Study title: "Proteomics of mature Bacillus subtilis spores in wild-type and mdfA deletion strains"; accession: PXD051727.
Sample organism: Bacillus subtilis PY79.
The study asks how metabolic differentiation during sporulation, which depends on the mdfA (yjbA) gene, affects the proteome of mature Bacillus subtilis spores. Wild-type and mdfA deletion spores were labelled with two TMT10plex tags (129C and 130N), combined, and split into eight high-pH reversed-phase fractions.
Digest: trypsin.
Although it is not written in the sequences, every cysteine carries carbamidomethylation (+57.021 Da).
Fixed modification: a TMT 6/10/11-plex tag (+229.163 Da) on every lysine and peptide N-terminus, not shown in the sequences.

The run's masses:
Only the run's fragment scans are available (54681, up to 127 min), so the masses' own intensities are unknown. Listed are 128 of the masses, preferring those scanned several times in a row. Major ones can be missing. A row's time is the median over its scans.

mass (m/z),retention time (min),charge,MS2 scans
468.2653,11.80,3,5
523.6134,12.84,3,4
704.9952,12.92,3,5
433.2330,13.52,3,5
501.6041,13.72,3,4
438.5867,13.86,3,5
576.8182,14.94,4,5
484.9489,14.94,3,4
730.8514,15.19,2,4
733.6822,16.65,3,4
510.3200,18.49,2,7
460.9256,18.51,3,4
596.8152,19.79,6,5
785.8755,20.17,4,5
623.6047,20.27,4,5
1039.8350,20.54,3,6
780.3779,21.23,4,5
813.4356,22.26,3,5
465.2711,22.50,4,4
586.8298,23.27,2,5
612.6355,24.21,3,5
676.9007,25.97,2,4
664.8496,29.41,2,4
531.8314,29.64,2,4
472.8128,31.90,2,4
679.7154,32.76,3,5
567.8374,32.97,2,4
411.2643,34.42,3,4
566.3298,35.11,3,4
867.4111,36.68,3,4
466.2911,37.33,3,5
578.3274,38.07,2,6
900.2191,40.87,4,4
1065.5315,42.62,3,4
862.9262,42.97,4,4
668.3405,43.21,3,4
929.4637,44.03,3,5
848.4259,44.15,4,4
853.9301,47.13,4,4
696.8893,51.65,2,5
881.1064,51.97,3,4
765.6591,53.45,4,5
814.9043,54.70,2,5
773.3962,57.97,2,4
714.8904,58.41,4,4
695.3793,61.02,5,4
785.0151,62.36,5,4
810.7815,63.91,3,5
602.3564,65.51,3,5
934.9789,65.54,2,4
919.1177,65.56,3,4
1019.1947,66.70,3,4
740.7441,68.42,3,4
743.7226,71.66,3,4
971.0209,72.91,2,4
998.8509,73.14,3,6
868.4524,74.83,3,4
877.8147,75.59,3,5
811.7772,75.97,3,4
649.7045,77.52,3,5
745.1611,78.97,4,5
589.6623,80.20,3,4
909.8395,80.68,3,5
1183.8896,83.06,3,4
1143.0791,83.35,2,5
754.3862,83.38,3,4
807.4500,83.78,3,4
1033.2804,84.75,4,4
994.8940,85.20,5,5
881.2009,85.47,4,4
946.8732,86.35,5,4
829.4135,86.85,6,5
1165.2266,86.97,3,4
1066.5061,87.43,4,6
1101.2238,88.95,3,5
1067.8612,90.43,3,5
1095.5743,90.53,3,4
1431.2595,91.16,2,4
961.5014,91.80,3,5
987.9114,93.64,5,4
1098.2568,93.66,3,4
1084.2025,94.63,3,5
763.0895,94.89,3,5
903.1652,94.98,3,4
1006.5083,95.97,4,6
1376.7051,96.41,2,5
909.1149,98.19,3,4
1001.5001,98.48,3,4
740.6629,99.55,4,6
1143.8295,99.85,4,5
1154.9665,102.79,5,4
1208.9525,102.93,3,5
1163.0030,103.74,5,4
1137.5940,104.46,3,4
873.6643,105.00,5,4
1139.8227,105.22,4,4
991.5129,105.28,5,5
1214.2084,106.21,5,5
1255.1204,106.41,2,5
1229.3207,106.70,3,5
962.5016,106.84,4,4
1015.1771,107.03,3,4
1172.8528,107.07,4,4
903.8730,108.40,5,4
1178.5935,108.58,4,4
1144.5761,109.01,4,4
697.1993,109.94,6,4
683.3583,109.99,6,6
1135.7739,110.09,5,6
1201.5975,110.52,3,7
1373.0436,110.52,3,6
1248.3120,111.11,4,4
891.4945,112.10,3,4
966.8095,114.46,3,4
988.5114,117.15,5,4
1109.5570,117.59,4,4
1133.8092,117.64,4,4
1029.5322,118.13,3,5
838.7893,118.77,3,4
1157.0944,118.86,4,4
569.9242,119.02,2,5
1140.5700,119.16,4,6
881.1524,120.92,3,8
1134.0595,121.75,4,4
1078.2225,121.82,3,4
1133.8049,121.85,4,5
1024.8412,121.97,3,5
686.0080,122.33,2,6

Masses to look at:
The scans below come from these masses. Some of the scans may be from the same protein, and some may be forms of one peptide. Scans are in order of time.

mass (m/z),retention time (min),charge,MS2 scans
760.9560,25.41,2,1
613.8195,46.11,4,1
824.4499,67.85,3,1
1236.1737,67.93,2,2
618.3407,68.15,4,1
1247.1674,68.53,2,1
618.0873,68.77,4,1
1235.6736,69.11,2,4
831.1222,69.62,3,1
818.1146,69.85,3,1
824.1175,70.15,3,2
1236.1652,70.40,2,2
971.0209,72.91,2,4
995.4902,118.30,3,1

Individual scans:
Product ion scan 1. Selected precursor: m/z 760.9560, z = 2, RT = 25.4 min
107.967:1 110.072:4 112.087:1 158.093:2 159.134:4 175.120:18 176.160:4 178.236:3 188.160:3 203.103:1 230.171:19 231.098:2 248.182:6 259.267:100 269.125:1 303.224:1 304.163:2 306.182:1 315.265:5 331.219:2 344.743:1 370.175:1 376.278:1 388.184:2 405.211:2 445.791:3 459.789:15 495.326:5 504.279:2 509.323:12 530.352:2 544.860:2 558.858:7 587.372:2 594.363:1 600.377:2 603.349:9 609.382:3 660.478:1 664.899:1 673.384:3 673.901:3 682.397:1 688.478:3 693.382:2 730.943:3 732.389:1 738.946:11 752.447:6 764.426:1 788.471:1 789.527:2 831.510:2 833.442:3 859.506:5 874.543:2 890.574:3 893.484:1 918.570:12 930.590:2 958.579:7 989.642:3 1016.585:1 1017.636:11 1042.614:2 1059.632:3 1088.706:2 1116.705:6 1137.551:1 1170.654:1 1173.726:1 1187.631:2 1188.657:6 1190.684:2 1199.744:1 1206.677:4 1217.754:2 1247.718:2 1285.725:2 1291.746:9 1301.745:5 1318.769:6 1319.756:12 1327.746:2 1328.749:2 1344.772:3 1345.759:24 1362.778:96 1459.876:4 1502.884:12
Ion assignments: y1 +R (175.120), y2 +E (304.163), y3 +T (405.211), y4 +V (504.279), y5 +V (603.349), y6 +E (732.389), y7 +T (833.442), b1 +T (331.219), b2 +K (688.478), b3 +T (789.527), b4 +E (918.570), b4(2+) (459.789), b5 +V (1017.636), b5(2+) (509.323), b6 +V (1116.705), b6(2+) (558.858), b7 +T (1217.754), b7(2+) (609.382), b8(2+) +E (673.901), y1-17 (158.093), y3-17 (388.184), b7-18 (1199.744), b7-18(2+) (600.377), b8-18(2+) (664.899), a1 (303.224), a2 (660.478), a4 (890.574), a5 (989.642), a6 (1088.706), prec-17(2+) (752.447), R-17 immonium (112.087), whole tag (230.171)
Peptide call: TKTEVVTER
Est. probability: 0.99
Protein: Spore coat protein E (cotE, P14016)

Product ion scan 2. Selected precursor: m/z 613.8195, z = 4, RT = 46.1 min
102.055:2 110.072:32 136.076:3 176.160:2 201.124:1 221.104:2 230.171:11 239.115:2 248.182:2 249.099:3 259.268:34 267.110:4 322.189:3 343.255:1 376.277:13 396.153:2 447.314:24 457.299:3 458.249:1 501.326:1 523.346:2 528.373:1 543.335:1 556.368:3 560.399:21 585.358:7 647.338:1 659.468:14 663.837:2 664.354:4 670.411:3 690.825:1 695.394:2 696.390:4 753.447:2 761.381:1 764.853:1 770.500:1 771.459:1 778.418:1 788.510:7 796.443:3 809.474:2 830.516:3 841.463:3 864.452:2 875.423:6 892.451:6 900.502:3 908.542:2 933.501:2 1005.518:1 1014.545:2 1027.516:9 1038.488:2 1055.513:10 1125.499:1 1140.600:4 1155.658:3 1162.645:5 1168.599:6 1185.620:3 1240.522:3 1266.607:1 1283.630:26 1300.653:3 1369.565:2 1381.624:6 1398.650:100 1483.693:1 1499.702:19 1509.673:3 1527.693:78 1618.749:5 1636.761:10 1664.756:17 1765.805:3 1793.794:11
Ion assignments: y1 +K (376.277), y2 +A (447.314), y3 +I (560.399), y4 +V (659.468), y5 +E (788.510), b5 (892.451), b6 +Y (1055.513), b7 +L (1168.599), b8 +D (1283.630), b9 +D (1398.650), b10 +E (1527.693), b11 +H (1664.756), b12 +E (1793.794), y5-18 (770.500), y6-17 (908.542), b3-17 (647.338), b4-17 (761.381), b5-17 (875.423), b6-17 (1038.488), b8-17 (1266.607), b9-17 (1381.624), b9-18(2+) (690.825), b10-18 (1509.673), a5 (864.452), a6 (1027.516), a7 (1140.600), a10 (1499.702), a11 (1636.761), a12 (1765.805), EH-28 internal (239.115), EH-18 internal (249.099), EH internal (267.110), EHE internal (396.153), E immonium (102.055), H immonium (110.072), Y immonium (136.076), whole tag (230.171)
Peptide call: YRDNNYLDDEHEVIAK
Est. probability: 0.99
Protein: Spore coat protein E (cotE, P14016)

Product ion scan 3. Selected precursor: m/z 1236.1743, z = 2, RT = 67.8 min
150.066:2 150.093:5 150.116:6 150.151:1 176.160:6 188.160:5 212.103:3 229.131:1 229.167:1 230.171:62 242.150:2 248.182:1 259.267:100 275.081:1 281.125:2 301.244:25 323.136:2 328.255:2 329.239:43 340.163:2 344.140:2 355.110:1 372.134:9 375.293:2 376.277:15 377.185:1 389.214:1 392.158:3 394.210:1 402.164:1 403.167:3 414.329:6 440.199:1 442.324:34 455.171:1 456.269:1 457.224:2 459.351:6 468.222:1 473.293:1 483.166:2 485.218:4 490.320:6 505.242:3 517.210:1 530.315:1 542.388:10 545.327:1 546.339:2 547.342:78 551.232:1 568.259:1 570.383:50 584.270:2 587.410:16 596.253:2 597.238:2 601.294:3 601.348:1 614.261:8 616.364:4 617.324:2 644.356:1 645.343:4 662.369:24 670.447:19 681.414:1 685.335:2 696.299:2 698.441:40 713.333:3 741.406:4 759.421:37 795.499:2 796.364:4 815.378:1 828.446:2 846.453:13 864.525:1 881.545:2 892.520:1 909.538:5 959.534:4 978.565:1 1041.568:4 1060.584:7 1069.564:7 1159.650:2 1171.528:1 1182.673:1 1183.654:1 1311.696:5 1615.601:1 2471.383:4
Ion assignments: y1 +K (376.277), y2 +N (490.320), y3 +G (547.342), y4 +N[Deamidated] (662.369), y5 +P (759.421), y6 +S (846.453), y7 +I (959.534), y8 +T (1060.584), y9 +V (1159.650), b1 +V (329.239), b2 +L (442.324), b3 +Q (570.383), b4 +Q (698.441), b5 +P (795.499), b6 +N (909.538), b7 +C (1069.564), b9 +LE (1311.696), y2-17 (473.293), y3-17 (530.315), y4-18 (644.356), y4-17 (645.343), y6-18 (828.446), b4-17 (681.414), b6-17 (892.520), a1 (301.244), a2 (414.329), a3 (542.388), a4 (670.447), a6 (881.545), a7 (1041.568), PN internal (212.103), LQ internal (242.150), NC internal (275.081), QPN internal (340.163), PNC internal (372.134), CLE internal (403.167), QQPN internal (468.222), PNCL internal (485.218), NCLE internal (517.210), PNCLE internal (614.261), PNCLEV internal (713.333), whole tag (230.171)
Peptide call: VLQQPNCLEVTISPN[Deamidated]GNK selected as M+1
Est. probability: 0.90
Protein: Spore coat protein E (cotE, P14016)

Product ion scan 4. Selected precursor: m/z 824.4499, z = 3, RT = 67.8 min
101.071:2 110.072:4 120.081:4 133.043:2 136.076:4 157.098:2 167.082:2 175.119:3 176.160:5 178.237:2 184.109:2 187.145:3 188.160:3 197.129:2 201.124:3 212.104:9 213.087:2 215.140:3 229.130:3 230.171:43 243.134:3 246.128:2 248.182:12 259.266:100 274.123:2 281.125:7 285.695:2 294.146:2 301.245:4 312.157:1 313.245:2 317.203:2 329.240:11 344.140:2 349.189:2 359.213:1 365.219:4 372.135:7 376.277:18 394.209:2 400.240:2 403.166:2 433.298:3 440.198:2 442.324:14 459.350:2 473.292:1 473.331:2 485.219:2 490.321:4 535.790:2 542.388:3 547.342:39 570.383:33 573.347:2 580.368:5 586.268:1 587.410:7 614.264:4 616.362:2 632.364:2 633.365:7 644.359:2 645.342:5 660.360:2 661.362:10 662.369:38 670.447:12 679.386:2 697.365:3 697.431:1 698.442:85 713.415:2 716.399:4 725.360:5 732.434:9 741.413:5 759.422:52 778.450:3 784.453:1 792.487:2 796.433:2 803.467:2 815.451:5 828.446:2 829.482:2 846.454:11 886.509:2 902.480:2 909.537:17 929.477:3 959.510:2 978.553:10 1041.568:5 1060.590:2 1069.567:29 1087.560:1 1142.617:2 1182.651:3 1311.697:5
Ion assignments: y1 +K (376.277), y2 +N (490.321), y3 +G (547.342), y4 +N[Deamidated] (662.369), y5 +P (759.422), y6 +S (846.454), y8 +TI (1060.590), b1 +V (329.240), b2 +L (442.324), b3 +Q (570.383), b4 +Q (698.442), b6 +PN (909.537), b7 +C (1069.567), b8 +L (1182.651), b9 +E (1311.697), y2-17 (473.292), y4-18 (644.359), y4-17 (645.342), y6-18 (828.446), a1 (301.245), a3 (542.388), a4 (670.447), a7 (1041.568), PN-28 internal (184.109), TI-28 internal (187.145), TI-18 internal (197.129), VT internal (201.124), PN internal (212.104), PN[Deamidated] internal (213.087), TI internal (215.140), LE internal (243.134), CL-28 internal (246.128), CL internal (274.123), PNC internal (372.135), CLE internal (403.166), PNCL internal (485.219), PNCLE internal (614.264), Q immonium (101.071), C(cam) immonium (133.043), whole tag (230.171)
Peptide call: VLQQPNCLEVTISPN[Deamidated]GNK selected as M+1
Est. probability: 0.90
Protein: Spore coat protein E (cotE, P14016)

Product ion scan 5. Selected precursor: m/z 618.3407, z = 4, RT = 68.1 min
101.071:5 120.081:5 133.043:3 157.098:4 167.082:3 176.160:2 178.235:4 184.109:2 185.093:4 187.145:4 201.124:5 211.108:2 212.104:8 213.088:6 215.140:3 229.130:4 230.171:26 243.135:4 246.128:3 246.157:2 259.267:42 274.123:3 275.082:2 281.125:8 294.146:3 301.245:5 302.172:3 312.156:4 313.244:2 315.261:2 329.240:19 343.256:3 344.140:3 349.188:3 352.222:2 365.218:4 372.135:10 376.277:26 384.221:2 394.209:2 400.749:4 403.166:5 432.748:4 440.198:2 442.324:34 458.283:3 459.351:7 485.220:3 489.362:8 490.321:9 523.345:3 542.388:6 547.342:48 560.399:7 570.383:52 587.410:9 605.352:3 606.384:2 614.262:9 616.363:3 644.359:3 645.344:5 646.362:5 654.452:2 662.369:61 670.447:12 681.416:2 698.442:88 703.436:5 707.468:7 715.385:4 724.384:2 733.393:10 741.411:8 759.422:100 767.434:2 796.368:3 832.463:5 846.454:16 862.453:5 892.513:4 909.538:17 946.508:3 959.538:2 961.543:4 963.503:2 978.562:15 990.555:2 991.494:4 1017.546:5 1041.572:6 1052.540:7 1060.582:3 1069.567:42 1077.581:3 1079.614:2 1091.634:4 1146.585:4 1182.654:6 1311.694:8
Ion assignments: y1 +K (376.277), y2 +N (490.321), y3 +G (547.342), y4 +N[Deamidated] (662.369), y5 +P (759.422), y6 +S (846.454), y7 +I (959.538), y8 +T (1060.582), b1 +V (329.240), b2 +L (442.324), b3 +Q (570.383), b4 +Q (698.442), b6 +PN (909.538), b7 +C (1069.567), b8 +L (1182.654), b9 +E (1311.694), y4-18 (644.359), y4-17 (645.344), b4-17 (681.416), b6-17 (892.513), b7-17 (1052.540), a1 (301.245), a3 (542.388), a4 (670.447), a7 (1041.572), SP-28 internal (157.098), SP-18 internal (167.082), PN-28 internal (184.109), SP internal (185.093), TI-28 internal (187.145), VT internal (201.124), PN internal (212.104), PN[Deamidated] internal (213.088), TI internal (215.140), LE internal (243.135), CL-28 internal (246.128), CL internal (274.123), NC internal (275.082), TIS internal (302.172), PNC internal (372.135), CLE internal (403.166), PNCL internal (485.220), PNCLE internal (614.262), Q immonium (101.071), C(cam) immonium (133.043), whole tag (230.171)
Peptide call: VLQQPNCLEVTISPN[Deamidated]GNK
Est. probability: 0.99
Protein: Spore coat protein E (cotE, P14016)

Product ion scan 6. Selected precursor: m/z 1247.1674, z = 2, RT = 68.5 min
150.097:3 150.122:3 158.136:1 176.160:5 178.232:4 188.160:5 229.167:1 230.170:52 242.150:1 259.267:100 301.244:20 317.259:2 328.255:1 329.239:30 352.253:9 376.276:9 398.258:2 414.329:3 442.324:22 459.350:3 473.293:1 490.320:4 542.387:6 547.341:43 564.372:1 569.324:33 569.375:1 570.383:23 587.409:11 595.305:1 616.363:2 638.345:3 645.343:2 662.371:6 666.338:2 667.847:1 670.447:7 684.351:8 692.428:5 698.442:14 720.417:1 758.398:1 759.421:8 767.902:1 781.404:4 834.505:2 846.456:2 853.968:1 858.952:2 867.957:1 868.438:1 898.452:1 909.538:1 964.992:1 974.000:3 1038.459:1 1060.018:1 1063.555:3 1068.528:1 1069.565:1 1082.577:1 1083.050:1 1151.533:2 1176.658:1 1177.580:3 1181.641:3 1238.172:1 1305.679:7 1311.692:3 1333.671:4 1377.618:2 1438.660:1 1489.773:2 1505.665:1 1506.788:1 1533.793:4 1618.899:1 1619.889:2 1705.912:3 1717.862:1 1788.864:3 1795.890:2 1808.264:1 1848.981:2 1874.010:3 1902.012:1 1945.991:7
Relative to scan 5, this peptide measures about 22.99 Da heavier. The peaks in common include that scan's b2, b3, b4, b6, b7, y1, y2 and y3.
Ion assignments: y1 +K (376.276), y2 +N (490.320), y3 +G (547.341), y14 (1795.890), y14(2+) (898.452), y17(2+) +LQQ (1083.050), b1 +V (329.239), b2 +L (442.324), b3 +Q (570.383), b4 +Q (698.442), b6 +PN (909.538), b7 +C (1069.565), y2-17 (473.293), b13-18 (1717.862), a1 (301.244), a2 (414.329), a3 (542.387), a4 (670.447), whole tag (230.170)
Peptide call: VLQQPNCLEVTISPNGNK and an aluminium ion in place of three protons (+23.958 Da), position not fixed by the fragments
Est. probability: 0.90
Protein: Spore coat protein E (cotE, P14016)

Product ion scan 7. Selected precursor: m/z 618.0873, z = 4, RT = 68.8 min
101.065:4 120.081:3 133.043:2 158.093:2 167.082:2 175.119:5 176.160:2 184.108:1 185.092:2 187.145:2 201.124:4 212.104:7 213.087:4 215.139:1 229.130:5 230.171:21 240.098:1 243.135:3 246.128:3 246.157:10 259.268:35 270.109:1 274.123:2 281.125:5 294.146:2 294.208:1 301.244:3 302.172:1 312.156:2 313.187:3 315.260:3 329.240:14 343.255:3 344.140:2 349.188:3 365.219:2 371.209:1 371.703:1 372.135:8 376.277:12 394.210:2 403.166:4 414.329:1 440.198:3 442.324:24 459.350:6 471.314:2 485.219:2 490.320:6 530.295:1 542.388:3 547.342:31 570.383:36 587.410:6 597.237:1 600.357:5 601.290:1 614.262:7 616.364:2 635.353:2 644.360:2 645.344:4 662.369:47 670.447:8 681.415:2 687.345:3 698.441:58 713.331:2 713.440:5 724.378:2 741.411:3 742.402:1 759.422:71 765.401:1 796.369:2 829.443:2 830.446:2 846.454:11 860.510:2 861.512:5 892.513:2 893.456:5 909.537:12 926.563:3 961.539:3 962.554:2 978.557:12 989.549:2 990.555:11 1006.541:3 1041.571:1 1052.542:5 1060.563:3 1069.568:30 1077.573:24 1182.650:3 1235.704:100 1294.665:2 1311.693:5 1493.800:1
Compared with scan 5, this peptide measures about 1.01 Da lighter. The peaks in common include that scan's b4, b6, b7, b8, b9, y1, y2 and y3.
Ion assignments: y1 +K (376.277), y2 +N (490.320), y3 +G (547.342), y10(2+) (644.360), b1 +V (329.240), b2 +L (442.324), b3 +Q (570.383), b4 +Q (698.441), b6 +PN (909.537), b7 +C (1069.568), b8 +L (1182.650), b9 +E (1311.693), y5-17 (741.411), y5-17(2+) (371.209), y10-18(2+) (635.353), b4-17 (681.415), b6-17 (892.513), b7-17 (1052.542), b9-17 (1294.665), b11-18 (1493.800), a1 (301.244), a2 (414.329), a3 (542.388), a4 (670.447), a7 (1041.571), TIS internal (302.172), PNC internal (372.135), CLE internal (403.166), PNCL internal (485.219), PNCLE internal (614.262), PNCLEV internal (713.331), C(cam) immonium (133.043), whole tag (230.171)
Peptide call: VLQQPNCLEVTISPNGNK
Est. probability: 0.90
Protein: Spore coat protein E (cotE, P14016)

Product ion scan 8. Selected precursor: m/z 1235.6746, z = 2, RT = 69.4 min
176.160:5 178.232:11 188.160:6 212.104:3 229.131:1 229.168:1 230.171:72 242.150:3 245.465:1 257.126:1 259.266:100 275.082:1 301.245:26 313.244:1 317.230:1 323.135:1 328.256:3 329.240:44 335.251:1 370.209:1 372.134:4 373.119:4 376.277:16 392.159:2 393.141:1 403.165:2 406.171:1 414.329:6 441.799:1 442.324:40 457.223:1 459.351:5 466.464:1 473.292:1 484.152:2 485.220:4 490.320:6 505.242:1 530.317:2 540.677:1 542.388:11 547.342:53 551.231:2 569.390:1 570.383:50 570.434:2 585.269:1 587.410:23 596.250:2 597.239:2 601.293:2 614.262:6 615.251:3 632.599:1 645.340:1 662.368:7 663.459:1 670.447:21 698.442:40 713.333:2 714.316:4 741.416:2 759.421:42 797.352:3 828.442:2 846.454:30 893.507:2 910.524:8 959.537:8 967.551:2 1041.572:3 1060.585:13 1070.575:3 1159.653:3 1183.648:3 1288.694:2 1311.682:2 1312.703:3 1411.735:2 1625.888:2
The same neutral mass as scan 5, in a different charge state. Recurring here: scan 5's y1, y2, y3, y4, y5, y6, y7 and y8.
Ion assignments: y1 +K (376.277), y2 +N (490.320), y3 +G (547.342), y4 +N[Deamidated] (662.368), y5 +P (759.421), y6 +S (846.454), y7 +I (959.537), y8 +T (1060.585), y9 +V (1159.653), y10 +E (1288.694), b1 +V (329.240), b2 +L (442.324), b3 +Q (570.383), b4 +Q (698.442), y2-17 (473.292), y3-17 (530.317), y4-17 (645.340), y6-18 (828.442), a1 (301.245), a2 (414.329), a3 (542.388), a4 (670.447), PN internal (212.104), QQ-28 internal (229.131), LQ internal (242.150), QQ internal (257.126), NC internal (275.082), LQQ internal (370.209), PNC internal (372.134), CLE internal (403.165), PNCL internal (485.220), PNCLE internal (614.262), PNCLEV internal (713.333), whole tag (230.171)
Peptide call: VLQQPNCLEVTISPN[Deamidated]GNK
Est. probability: 0.99
Protein: Spore coat protein E (cotE, P14016)

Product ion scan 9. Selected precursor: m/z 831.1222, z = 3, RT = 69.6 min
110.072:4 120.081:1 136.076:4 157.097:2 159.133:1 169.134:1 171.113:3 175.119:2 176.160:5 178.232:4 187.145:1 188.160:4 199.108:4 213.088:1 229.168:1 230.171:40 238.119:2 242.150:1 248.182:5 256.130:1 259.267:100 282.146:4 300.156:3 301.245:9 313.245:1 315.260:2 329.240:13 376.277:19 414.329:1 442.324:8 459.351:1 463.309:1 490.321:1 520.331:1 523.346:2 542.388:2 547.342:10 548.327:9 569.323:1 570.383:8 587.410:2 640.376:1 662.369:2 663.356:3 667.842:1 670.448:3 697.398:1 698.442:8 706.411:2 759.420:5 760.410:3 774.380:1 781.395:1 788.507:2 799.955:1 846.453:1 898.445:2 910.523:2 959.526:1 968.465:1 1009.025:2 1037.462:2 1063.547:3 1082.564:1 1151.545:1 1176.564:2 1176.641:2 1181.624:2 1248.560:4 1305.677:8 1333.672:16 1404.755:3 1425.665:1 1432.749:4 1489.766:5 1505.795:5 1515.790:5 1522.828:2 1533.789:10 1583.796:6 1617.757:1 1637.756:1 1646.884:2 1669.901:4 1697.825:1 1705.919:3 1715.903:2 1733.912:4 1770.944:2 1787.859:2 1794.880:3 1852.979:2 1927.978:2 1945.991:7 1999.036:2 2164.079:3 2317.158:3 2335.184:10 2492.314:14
Compared with scan 7, this peptide measures about 22.02 Da heavier. Shared peaks include scan 7's b1, b2, b3, b4, y1, y2 and y3.
Ion assignments: y1 +K (376.277), y2 +N (490.321), y3 +G (547.342), b1 +V (329.240), b2 +L (442.324), b3 +Q (570.383), b4 +Q (698.442), b9 (1333.672), b10 +V (1432.749), b11 +T (1533.789), b12 +I (1646.884), b13 +S (1733.912), b11-18 (1515.790), b13-18 (1715.903), b15-17 (1927.978), a1 (301.245), a2 (414.329), a3 (542.388), a4 (670.448), a9 (1305.677), a10 (1404.755), a11 (1505.795), a13 (1705.919), whole tag (230.171)
Peptide call: VLQQPNCLEVTISPNGNK, carrying a sodium ion in place of a proton (+21.982 Da) at an undetermined site
Est. probability: 0.90
Protein: Spore coat protein E (cotE, P14016)

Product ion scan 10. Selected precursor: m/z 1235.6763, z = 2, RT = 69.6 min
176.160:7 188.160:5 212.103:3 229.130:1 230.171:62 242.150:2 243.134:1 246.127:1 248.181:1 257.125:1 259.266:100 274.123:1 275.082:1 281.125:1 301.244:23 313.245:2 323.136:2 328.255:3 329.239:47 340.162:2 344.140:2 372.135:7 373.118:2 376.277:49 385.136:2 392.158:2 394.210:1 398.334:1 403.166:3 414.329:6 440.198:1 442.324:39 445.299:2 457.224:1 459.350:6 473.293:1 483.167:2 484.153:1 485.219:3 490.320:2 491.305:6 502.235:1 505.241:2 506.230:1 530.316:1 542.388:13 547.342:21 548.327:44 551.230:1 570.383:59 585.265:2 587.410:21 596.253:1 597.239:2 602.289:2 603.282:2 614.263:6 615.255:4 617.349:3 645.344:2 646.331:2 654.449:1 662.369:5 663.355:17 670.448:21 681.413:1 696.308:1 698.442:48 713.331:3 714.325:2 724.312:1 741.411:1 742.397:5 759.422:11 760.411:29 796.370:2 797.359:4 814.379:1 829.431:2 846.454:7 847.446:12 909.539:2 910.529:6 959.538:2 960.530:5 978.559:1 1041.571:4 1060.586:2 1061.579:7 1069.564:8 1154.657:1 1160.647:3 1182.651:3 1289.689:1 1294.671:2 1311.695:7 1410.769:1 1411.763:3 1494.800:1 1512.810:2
Same precursor as scan 8 and at about the same time. Shared peaks include scan 8's y1, y2, y3, y4, y5, y6, y7 and y8.
Ion assignments: y1 +K (376.277), y2 +N (490.320), y3 +G (547.342), y4 +N[Deamidated] (662.369), y5 +P (759.422), y6 +S (846.454), y7 +I (959.538), y8 +T (1060.586), b1 +V (329.239), b2 +L (442.324), b3 +Q (570.383), b4 +Q (698.442), b6 +PN (909.539), b7 +C (1069.564), b8 +L (1182.651), b9 +E (1311.695), b10 +V (1410.769), y2-17 (473.293), y3-17 (530.316), y4-17 (645.344), y5-17 (742.397), y6-17 (829.431), b4-17 (681.413), b9-17 (1294.671), b11-17 (1494.800), a1 (301.244), a2 (414.329), a3 (542.388), a4 (670.448), a7 (1041.571), a8 (1154.657), PN internal (212.103), QQ-28 internal (229.130), LQ internal (242.150), LE internal (243.134), CL-28 internal (246.127), QQ internal (257.125), CL internal (274.123), NC internal (275.082), QPN internal (340.162), PNC internal (372.135), CLE internal (403.166), PNCL internal (485.219), CLEV internal (502.235), PNCLE internal (614.263), PNCLEV internal (713.331), whole tag (230.171)
Peptide call: VLQQPNCLEVTISPN[Deamidated]GNK
Est. probability: 0.60
Competing matches: VLQQPNCLEVTISPNGN[Deamidated]K [0.35]
The site of the modification is ambiguous.
Protein: Spore coat protein E (cotE, P14016)

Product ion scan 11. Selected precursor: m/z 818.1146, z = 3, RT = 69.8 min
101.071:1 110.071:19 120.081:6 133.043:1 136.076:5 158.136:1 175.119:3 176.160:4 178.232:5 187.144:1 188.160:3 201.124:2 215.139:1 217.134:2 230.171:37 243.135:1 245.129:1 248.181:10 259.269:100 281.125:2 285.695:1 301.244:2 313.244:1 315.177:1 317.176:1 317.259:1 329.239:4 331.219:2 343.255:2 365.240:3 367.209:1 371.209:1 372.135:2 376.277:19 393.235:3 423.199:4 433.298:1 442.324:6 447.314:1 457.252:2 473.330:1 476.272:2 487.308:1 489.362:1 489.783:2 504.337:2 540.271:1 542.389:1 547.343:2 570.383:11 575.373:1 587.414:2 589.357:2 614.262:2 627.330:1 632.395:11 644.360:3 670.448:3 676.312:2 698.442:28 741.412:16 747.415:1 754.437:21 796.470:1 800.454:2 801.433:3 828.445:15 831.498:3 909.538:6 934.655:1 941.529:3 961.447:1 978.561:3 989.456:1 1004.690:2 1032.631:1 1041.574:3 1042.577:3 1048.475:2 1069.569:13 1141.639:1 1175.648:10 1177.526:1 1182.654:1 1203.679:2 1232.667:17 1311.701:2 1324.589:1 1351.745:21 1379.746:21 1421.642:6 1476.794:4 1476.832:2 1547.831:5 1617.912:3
Against scan 7, this peptide measures about 17.00 Da lighter. The peaks in common include that scan's b3, b4, b6, b7, b8, b9, y1 and y3.
Ion assignments: y1 +K (376.277), y3 +GN (547.343), y4 +N[Ammonia-loss] (644.360), y5 +P (741.412), y5(2+) (371.209), y6 +S (828.445), y7 +I (941.529), y8 +T (1042.577), y9 +V (1141.639), b1 +V (329.239), b2 +L (442.324), b3 +Q (570.383), b4 +Q (698.442), b6 +PN (909.538), b7 +C (1069.569), b8 +L (1182.654), b9 +E (1311.701), y4-17 (627.330), a1 (301.244), a3 (542.389), a4 (670.448), a7 (1041.574), PNC internal (372.135), PNCLE internal (614.262), Q immonium (101.071), C(cam) immonium (133.043), whole tag (230.171)
Peptide call: VLQQPNCLEVTISPN[Ammonia-loss]GNK
Est. probability: 0.70
Protein: Spore coat protein E (cotE, P14016), if the peptide is right

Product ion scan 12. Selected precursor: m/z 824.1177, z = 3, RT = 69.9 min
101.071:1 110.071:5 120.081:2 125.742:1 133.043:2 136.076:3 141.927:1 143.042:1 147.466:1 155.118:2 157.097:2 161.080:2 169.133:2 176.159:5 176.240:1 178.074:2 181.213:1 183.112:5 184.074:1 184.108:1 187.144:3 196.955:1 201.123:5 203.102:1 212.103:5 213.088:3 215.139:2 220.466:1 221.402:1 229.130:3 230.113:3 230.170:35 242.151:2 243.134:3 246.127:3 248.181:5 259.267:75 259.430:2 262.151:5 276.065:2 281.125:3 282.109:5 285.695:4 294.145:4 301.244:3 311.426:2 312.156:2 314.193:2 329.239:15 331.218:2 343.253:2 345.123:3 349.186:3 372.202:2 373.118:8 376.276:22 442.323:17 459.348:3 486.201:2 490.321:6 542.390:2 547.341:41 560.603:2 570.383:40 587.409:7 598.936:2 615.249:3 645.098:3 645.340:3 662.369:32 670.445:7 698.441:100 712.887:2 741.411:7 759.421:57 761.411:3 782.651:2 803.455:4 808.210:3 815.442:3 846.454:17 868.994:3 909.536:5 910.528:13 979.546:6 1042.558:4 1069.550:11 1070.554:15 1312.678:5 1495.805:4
The same neutral mass as scan 5, at another charge, but 2 min later. Recurring here: scan 5's b4, b6, y1, y2, y3, y4, y5 and y6.
Ion assignments: y1 +K (376.276), y2 +N (490.321), y3 +G (547.341), y4 +N[Deamidated] (662.369), y5 +P (759.421), y6 +S (846.454), b1 +V (329.239), b2 +L (442.323), b3 +Q (570.383), b4 +Q (698.441), b6 +PN (909.536), y4-17 (645.340), a1 (301.244), a3 (542.390), a4 (670.445), VT-18 internal (183.112), PN-28 internal (184.108), TI-28 internal (187.144), VT internal (201.123), PN internal (212.103), PN[Deamidated] internal (213.088), TI internal (215.139), LQ internal (242.151), LE internal (243.134), Q immonium (101.071), C(cam) immonium (133.043), whole tag (230.170)
Peptide call: VLQQPNCLEVTISPN[Deamidated]GNK
Est. probability: 0.99
Protein: Spore coat protein E (cotE, P14016)

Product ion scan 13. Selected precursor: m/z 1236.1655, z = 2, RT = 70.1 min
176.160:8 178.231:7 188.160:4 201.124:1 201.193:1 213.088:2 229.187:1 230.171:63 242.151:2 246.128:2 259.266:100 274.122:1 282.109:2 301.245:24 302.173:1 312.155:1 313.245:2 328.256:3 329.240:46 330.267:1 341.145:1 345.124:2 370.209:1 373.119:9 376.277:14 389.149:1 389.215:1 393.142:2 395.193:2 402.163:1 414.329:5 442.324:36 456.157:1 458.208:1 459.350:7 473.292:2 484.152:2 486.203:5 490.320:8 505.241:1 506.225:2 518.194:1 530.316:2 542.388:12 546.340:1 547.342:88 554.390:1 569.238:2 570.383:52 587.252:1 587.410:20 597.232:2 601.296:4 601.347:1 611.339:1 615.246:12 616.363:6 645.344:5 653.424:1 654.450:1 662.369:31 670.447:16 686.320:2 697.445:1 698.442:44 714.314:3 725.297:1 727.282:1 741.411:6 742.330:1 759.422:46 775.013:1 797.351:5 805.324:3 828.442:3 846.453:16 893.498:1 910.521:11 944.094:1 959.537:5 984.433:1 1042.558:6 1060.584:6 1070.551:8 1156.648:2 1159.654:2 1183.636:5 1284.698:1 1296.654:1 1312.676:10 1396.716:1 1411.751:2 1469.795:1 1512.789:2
Compared with scan 8, the neutral mass is about 0.98 Da heavier. Shared peaks include scan 8's y2, y3, y4, y5, y6, y7, y8 and y9.
Ion assignments: y1 +K (376.277), y2 +N (490.320), y3 +G (547.342), y4 +N[Deamidated] (662.369), y5 +P (759.422), y6 +S (846.453), y7 +I (959.537), y8 +T (1060.584), y9 +V (1159.654), b1 +V (329.240), b2 +L (442.324), b3 +Q (570.383), b4 +Q (698.442), b6 +PN[Deamidated] (910.521), b7 +C (1070.551), b8 +L (1183.636), b9 +E (1312.676), b10 +V (1411.751), b11 +T (1512.789), y2-17 (473.292), y3-17 (530.316), y4-17 (645.344), y6-18 (828.442), b6-17 (893.498), a1 (301.245), a2 (414.329), a3 (542.388), a4 (670.447), a7 (1042.558), VT internal (201.124), PN[Deamidated] internal (213.088), LQ internal (242.151), CL-28 internal (246.128), CL internal (274.122), TIS internal (302.173), QPN[Deamidated] internal (341.145), LQQ internal (370.209), PN[Deamidated]C internal (373.119), N[Deamidated]CL internal (389.149), PN[Deamidated]CL internal (486.203), N[Deamidated]CLE internal (518.194), PN[Deamidated]CLE internal (615.246), PN[Deamidated]CLEV internal (714.314), whole tag (230.171)
Peptide call: VLQQPN[Deamidated]CLEVTISPN[Deamidated]GNK
Est. probability: 0.95
Protein: Spore coat protein E (cotE, P14016)

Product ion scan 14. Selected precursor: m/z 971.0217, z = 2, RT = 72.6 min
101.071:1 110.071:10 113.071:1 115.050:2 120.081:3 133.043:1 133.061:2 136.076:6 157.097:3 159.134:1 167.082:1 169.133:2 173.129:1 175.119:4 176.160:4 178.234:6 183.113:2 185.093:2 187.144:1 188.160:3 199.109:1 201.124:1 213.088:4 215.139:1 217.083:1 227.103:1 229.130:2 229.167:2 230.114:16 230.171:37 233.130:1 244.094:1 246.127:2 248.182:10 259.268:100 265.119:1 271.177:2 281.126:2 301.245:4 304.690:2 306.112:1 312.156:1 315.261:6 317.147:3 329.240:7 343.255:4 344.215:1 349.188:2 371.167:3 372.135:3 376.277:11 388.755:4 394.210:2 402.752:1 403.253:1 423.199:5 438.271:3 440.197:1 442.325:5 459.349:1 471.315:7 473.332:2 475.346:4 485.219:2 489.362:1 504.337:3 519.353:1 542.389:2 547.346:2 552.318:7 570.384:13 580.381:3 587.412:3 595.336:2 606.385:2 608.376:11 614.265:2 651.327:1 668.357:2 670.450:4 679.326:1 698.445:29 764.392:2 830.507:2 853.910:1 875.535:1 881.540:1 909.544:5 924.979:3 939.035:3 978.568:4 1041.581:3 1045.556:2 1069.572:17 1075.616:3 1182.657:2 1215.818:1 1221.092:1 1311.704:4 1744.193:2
Relative to scan 7, the neutral mass is about 528.29 Da lighter. The peaks in common include that scan's b1, b2, b3, b4, b6, b7, b8 and b9.
Ion assignments: y1 +N (133.061), y2 +P (230.114), y3 +S (317.147), b1 +V (329.240), b2 +L (442.325), b3 +Q (570.384), b4 +Q (698.445), b6 +PN (909.544), b7 +C (1069.572), b8 +L (1182.657), b9 +E (1311.704), y1-18 (115.050), y2-17 (213.088), a1 (301.245), a3 (542.389), a4 (670.450), a6 (881.540), a7 (1041.581), PNC internal (372.135), PNCL internal (485.219), PNCLE internal (614.265), Q immonium (101.071), C(cam) immonium (133.043), whole tag (230.171)
Peptide call: VLQQPNCLEVTISPN
Est. probability: 0.99
Protein: Spore coat protein E (cotE, P14016)

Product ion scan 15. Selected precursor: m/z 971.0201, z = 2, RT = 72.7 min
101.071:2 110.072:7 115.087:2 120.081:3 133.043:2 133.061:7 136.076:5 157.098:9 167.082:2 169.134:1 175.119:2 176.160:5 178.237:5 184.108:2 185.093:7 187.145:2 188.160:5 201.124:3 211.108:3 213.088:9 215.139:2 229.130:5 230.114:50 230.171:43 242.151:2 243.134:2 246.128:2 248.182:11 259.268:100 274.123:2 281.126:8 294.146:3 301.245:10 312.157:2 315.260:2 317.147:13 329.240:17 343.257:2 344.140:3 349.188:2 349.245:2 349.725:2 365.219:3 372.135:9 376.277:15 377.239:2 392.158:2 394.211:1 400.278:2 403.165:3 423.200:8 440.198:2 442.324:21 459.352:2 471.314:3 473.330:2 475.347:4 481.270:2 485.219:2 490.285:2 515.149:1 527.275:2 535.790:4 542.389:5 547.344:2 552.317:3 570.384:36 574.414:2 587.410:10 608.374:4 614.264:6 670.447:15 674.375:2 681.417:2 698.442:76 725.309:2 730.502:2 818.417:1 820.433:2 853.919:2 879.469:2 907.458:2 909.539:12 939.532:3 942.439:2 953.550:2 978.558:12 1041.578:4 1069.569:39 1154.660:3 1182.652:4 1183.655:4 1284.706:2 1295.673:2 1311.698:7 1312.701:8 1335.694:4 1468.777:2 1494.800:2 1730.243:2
Same precursor as scan 14 and at about the same time. The peaks in common include that scan's b4, b6, b7, b8, b9, y1, y2 and y3.
Ion assignments: y1 +N (133.061), y2 +P (230.114), y3 +S (317.147), b1 +V (329.240), b2 +L (442.324), b3 +Q (570.384), b4 +Q (698.442), b6 +PN (909.539), b7 +C (1069.569), b8 +L (1182.652), b9 +E (1311.698), y2-17 (213.088), b4-17 (681.417), b11-17 (1494.800), a1 (301.245), a3 (542.389), a4 (670.447), a7 (1041.578), a8 (1154.660), SP-28 internal (157.098), SP-18 internal (167.082), SP internal (185.093), TI-28 internal (187.145), VT internal (201.124), TI internal (215.139), LQ internal (242.151), LE internal (243.134), CL-28 internal (246.128), CL internal (274.123), PNC internal (372.135), CLE internal (403.165), PNCL internal (485.219), PNCLE internal (614.264), Q immonium (101.071), C(cam) immonium (133.043), whole tag (230.171), b8 M+1 (1183.655), b9 M+1 (1312.701)
Peptide call: VLQQPNCLEVTISPN
Est. probability: 0.99
Protein: Spore coat protein E (cotE, P14016)

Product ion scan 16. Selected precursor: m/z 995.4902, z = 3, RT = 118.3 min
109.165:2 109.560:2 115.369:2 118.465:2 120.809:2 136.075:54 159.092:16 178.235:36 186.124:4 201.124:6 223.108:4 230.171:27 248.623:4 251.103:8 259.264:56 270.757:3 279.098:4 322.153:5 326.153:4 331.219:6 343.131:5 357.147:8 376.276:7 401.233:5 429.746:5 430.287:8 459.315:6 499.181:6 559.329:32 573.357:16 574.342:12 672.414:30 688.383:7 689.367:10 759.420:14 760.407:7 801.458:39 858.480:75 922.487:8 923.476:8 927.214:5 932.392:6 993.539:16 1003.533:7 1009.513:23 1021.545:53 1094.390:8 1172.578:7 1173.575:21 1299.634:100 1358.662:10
Ion assignments: y1 +K (376.276), y3 +N[Ammonia-loss]T (574.342), y4 +D (689.367), y5 +A (760.407), y6 +Y (923.476), y8 +YS (1173.575), b1 +T (331.219), b2 +V (430.287), b3 +E (559.329), b4 +I (672.414), b5 +E (801.458), b6 +G (858.480), b7 +Y (1021.545), b9 +YD (1299.634), y2-18 (459.315), b7-18 (1003.533), YS-28 internal (223.108), YS internal (251.103), YD internal (279.098), GYYD internal (499.181), Y immonium (136.075), W immonium (159.092), whole tag (230.171)
Peptide call: TVEIEGYYDINVWYSYADN[Ammonia-loss]TK
Est. probability: 0.70
Protein: Spore coat protein E (cotE, P14016), if the peptide is right

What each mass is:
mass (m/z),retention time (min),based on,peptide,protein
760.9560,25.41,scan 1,TKTEVVTER,cotE
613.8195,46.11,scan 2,YRDNNYLDDEHEVIAK,cotE
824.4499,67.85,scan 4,VLQQPNCLEVTISPN[Deamidated]GNK selected as M+1,cotE
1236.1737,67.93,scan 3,VLQQPNCLEVTISPN[Deamidated]GNK selected as M+1,cotE
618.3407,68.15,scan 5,VLQQPNCLEVTISPN[Deamidated]GNK,cotE
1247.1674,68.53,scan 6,"VLQQPNCLEVTISPNGNK and an aluminium ion in place of three protons (+23.958 Da), position not fixed by the fragments",cotE
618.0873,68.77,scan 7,VLQQPNCLEVTISPNGNK,cotE
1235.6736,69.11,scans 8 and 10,VLQQPNCLEVTISPN[Deamidated]GNK,cotE
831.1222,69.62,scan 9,"VLQQPNCLEVTISPNGNK plus a sodium ion in place of a proton (+21.982 Da), site not determined",cotE
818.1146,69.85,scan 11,VLQQPNCLEVTISPN[Ammonia-loss]GNK (uncertain),"cotE, if the peptide is right"
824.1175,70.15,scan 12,VLQQPNCLEVTISPN[Deamidated]GNK,cotE
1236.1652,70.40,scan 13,VLQQPN[Deamidated]CLEVTISPN[Deamidated]GNK,cotE
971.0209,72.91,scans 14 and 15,VLQQPNCLEVTISPN,cotE
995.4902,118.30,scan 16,TVEIEGYYDINVWYSYADN[Ammonia-loss]TK (uncertain),"cotE, if the peptide is right"

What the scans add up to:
- Scans 1, 2, 3, 4, 5, 6, 7, 8, 9, 10, 12, 13, 14 and 15: 4 peptides of Spore coat protein E (cotE, P14016). These scans cover residues 72-80 and 91-124 of its 181 residues. Scans 11 and 16 may belong here too.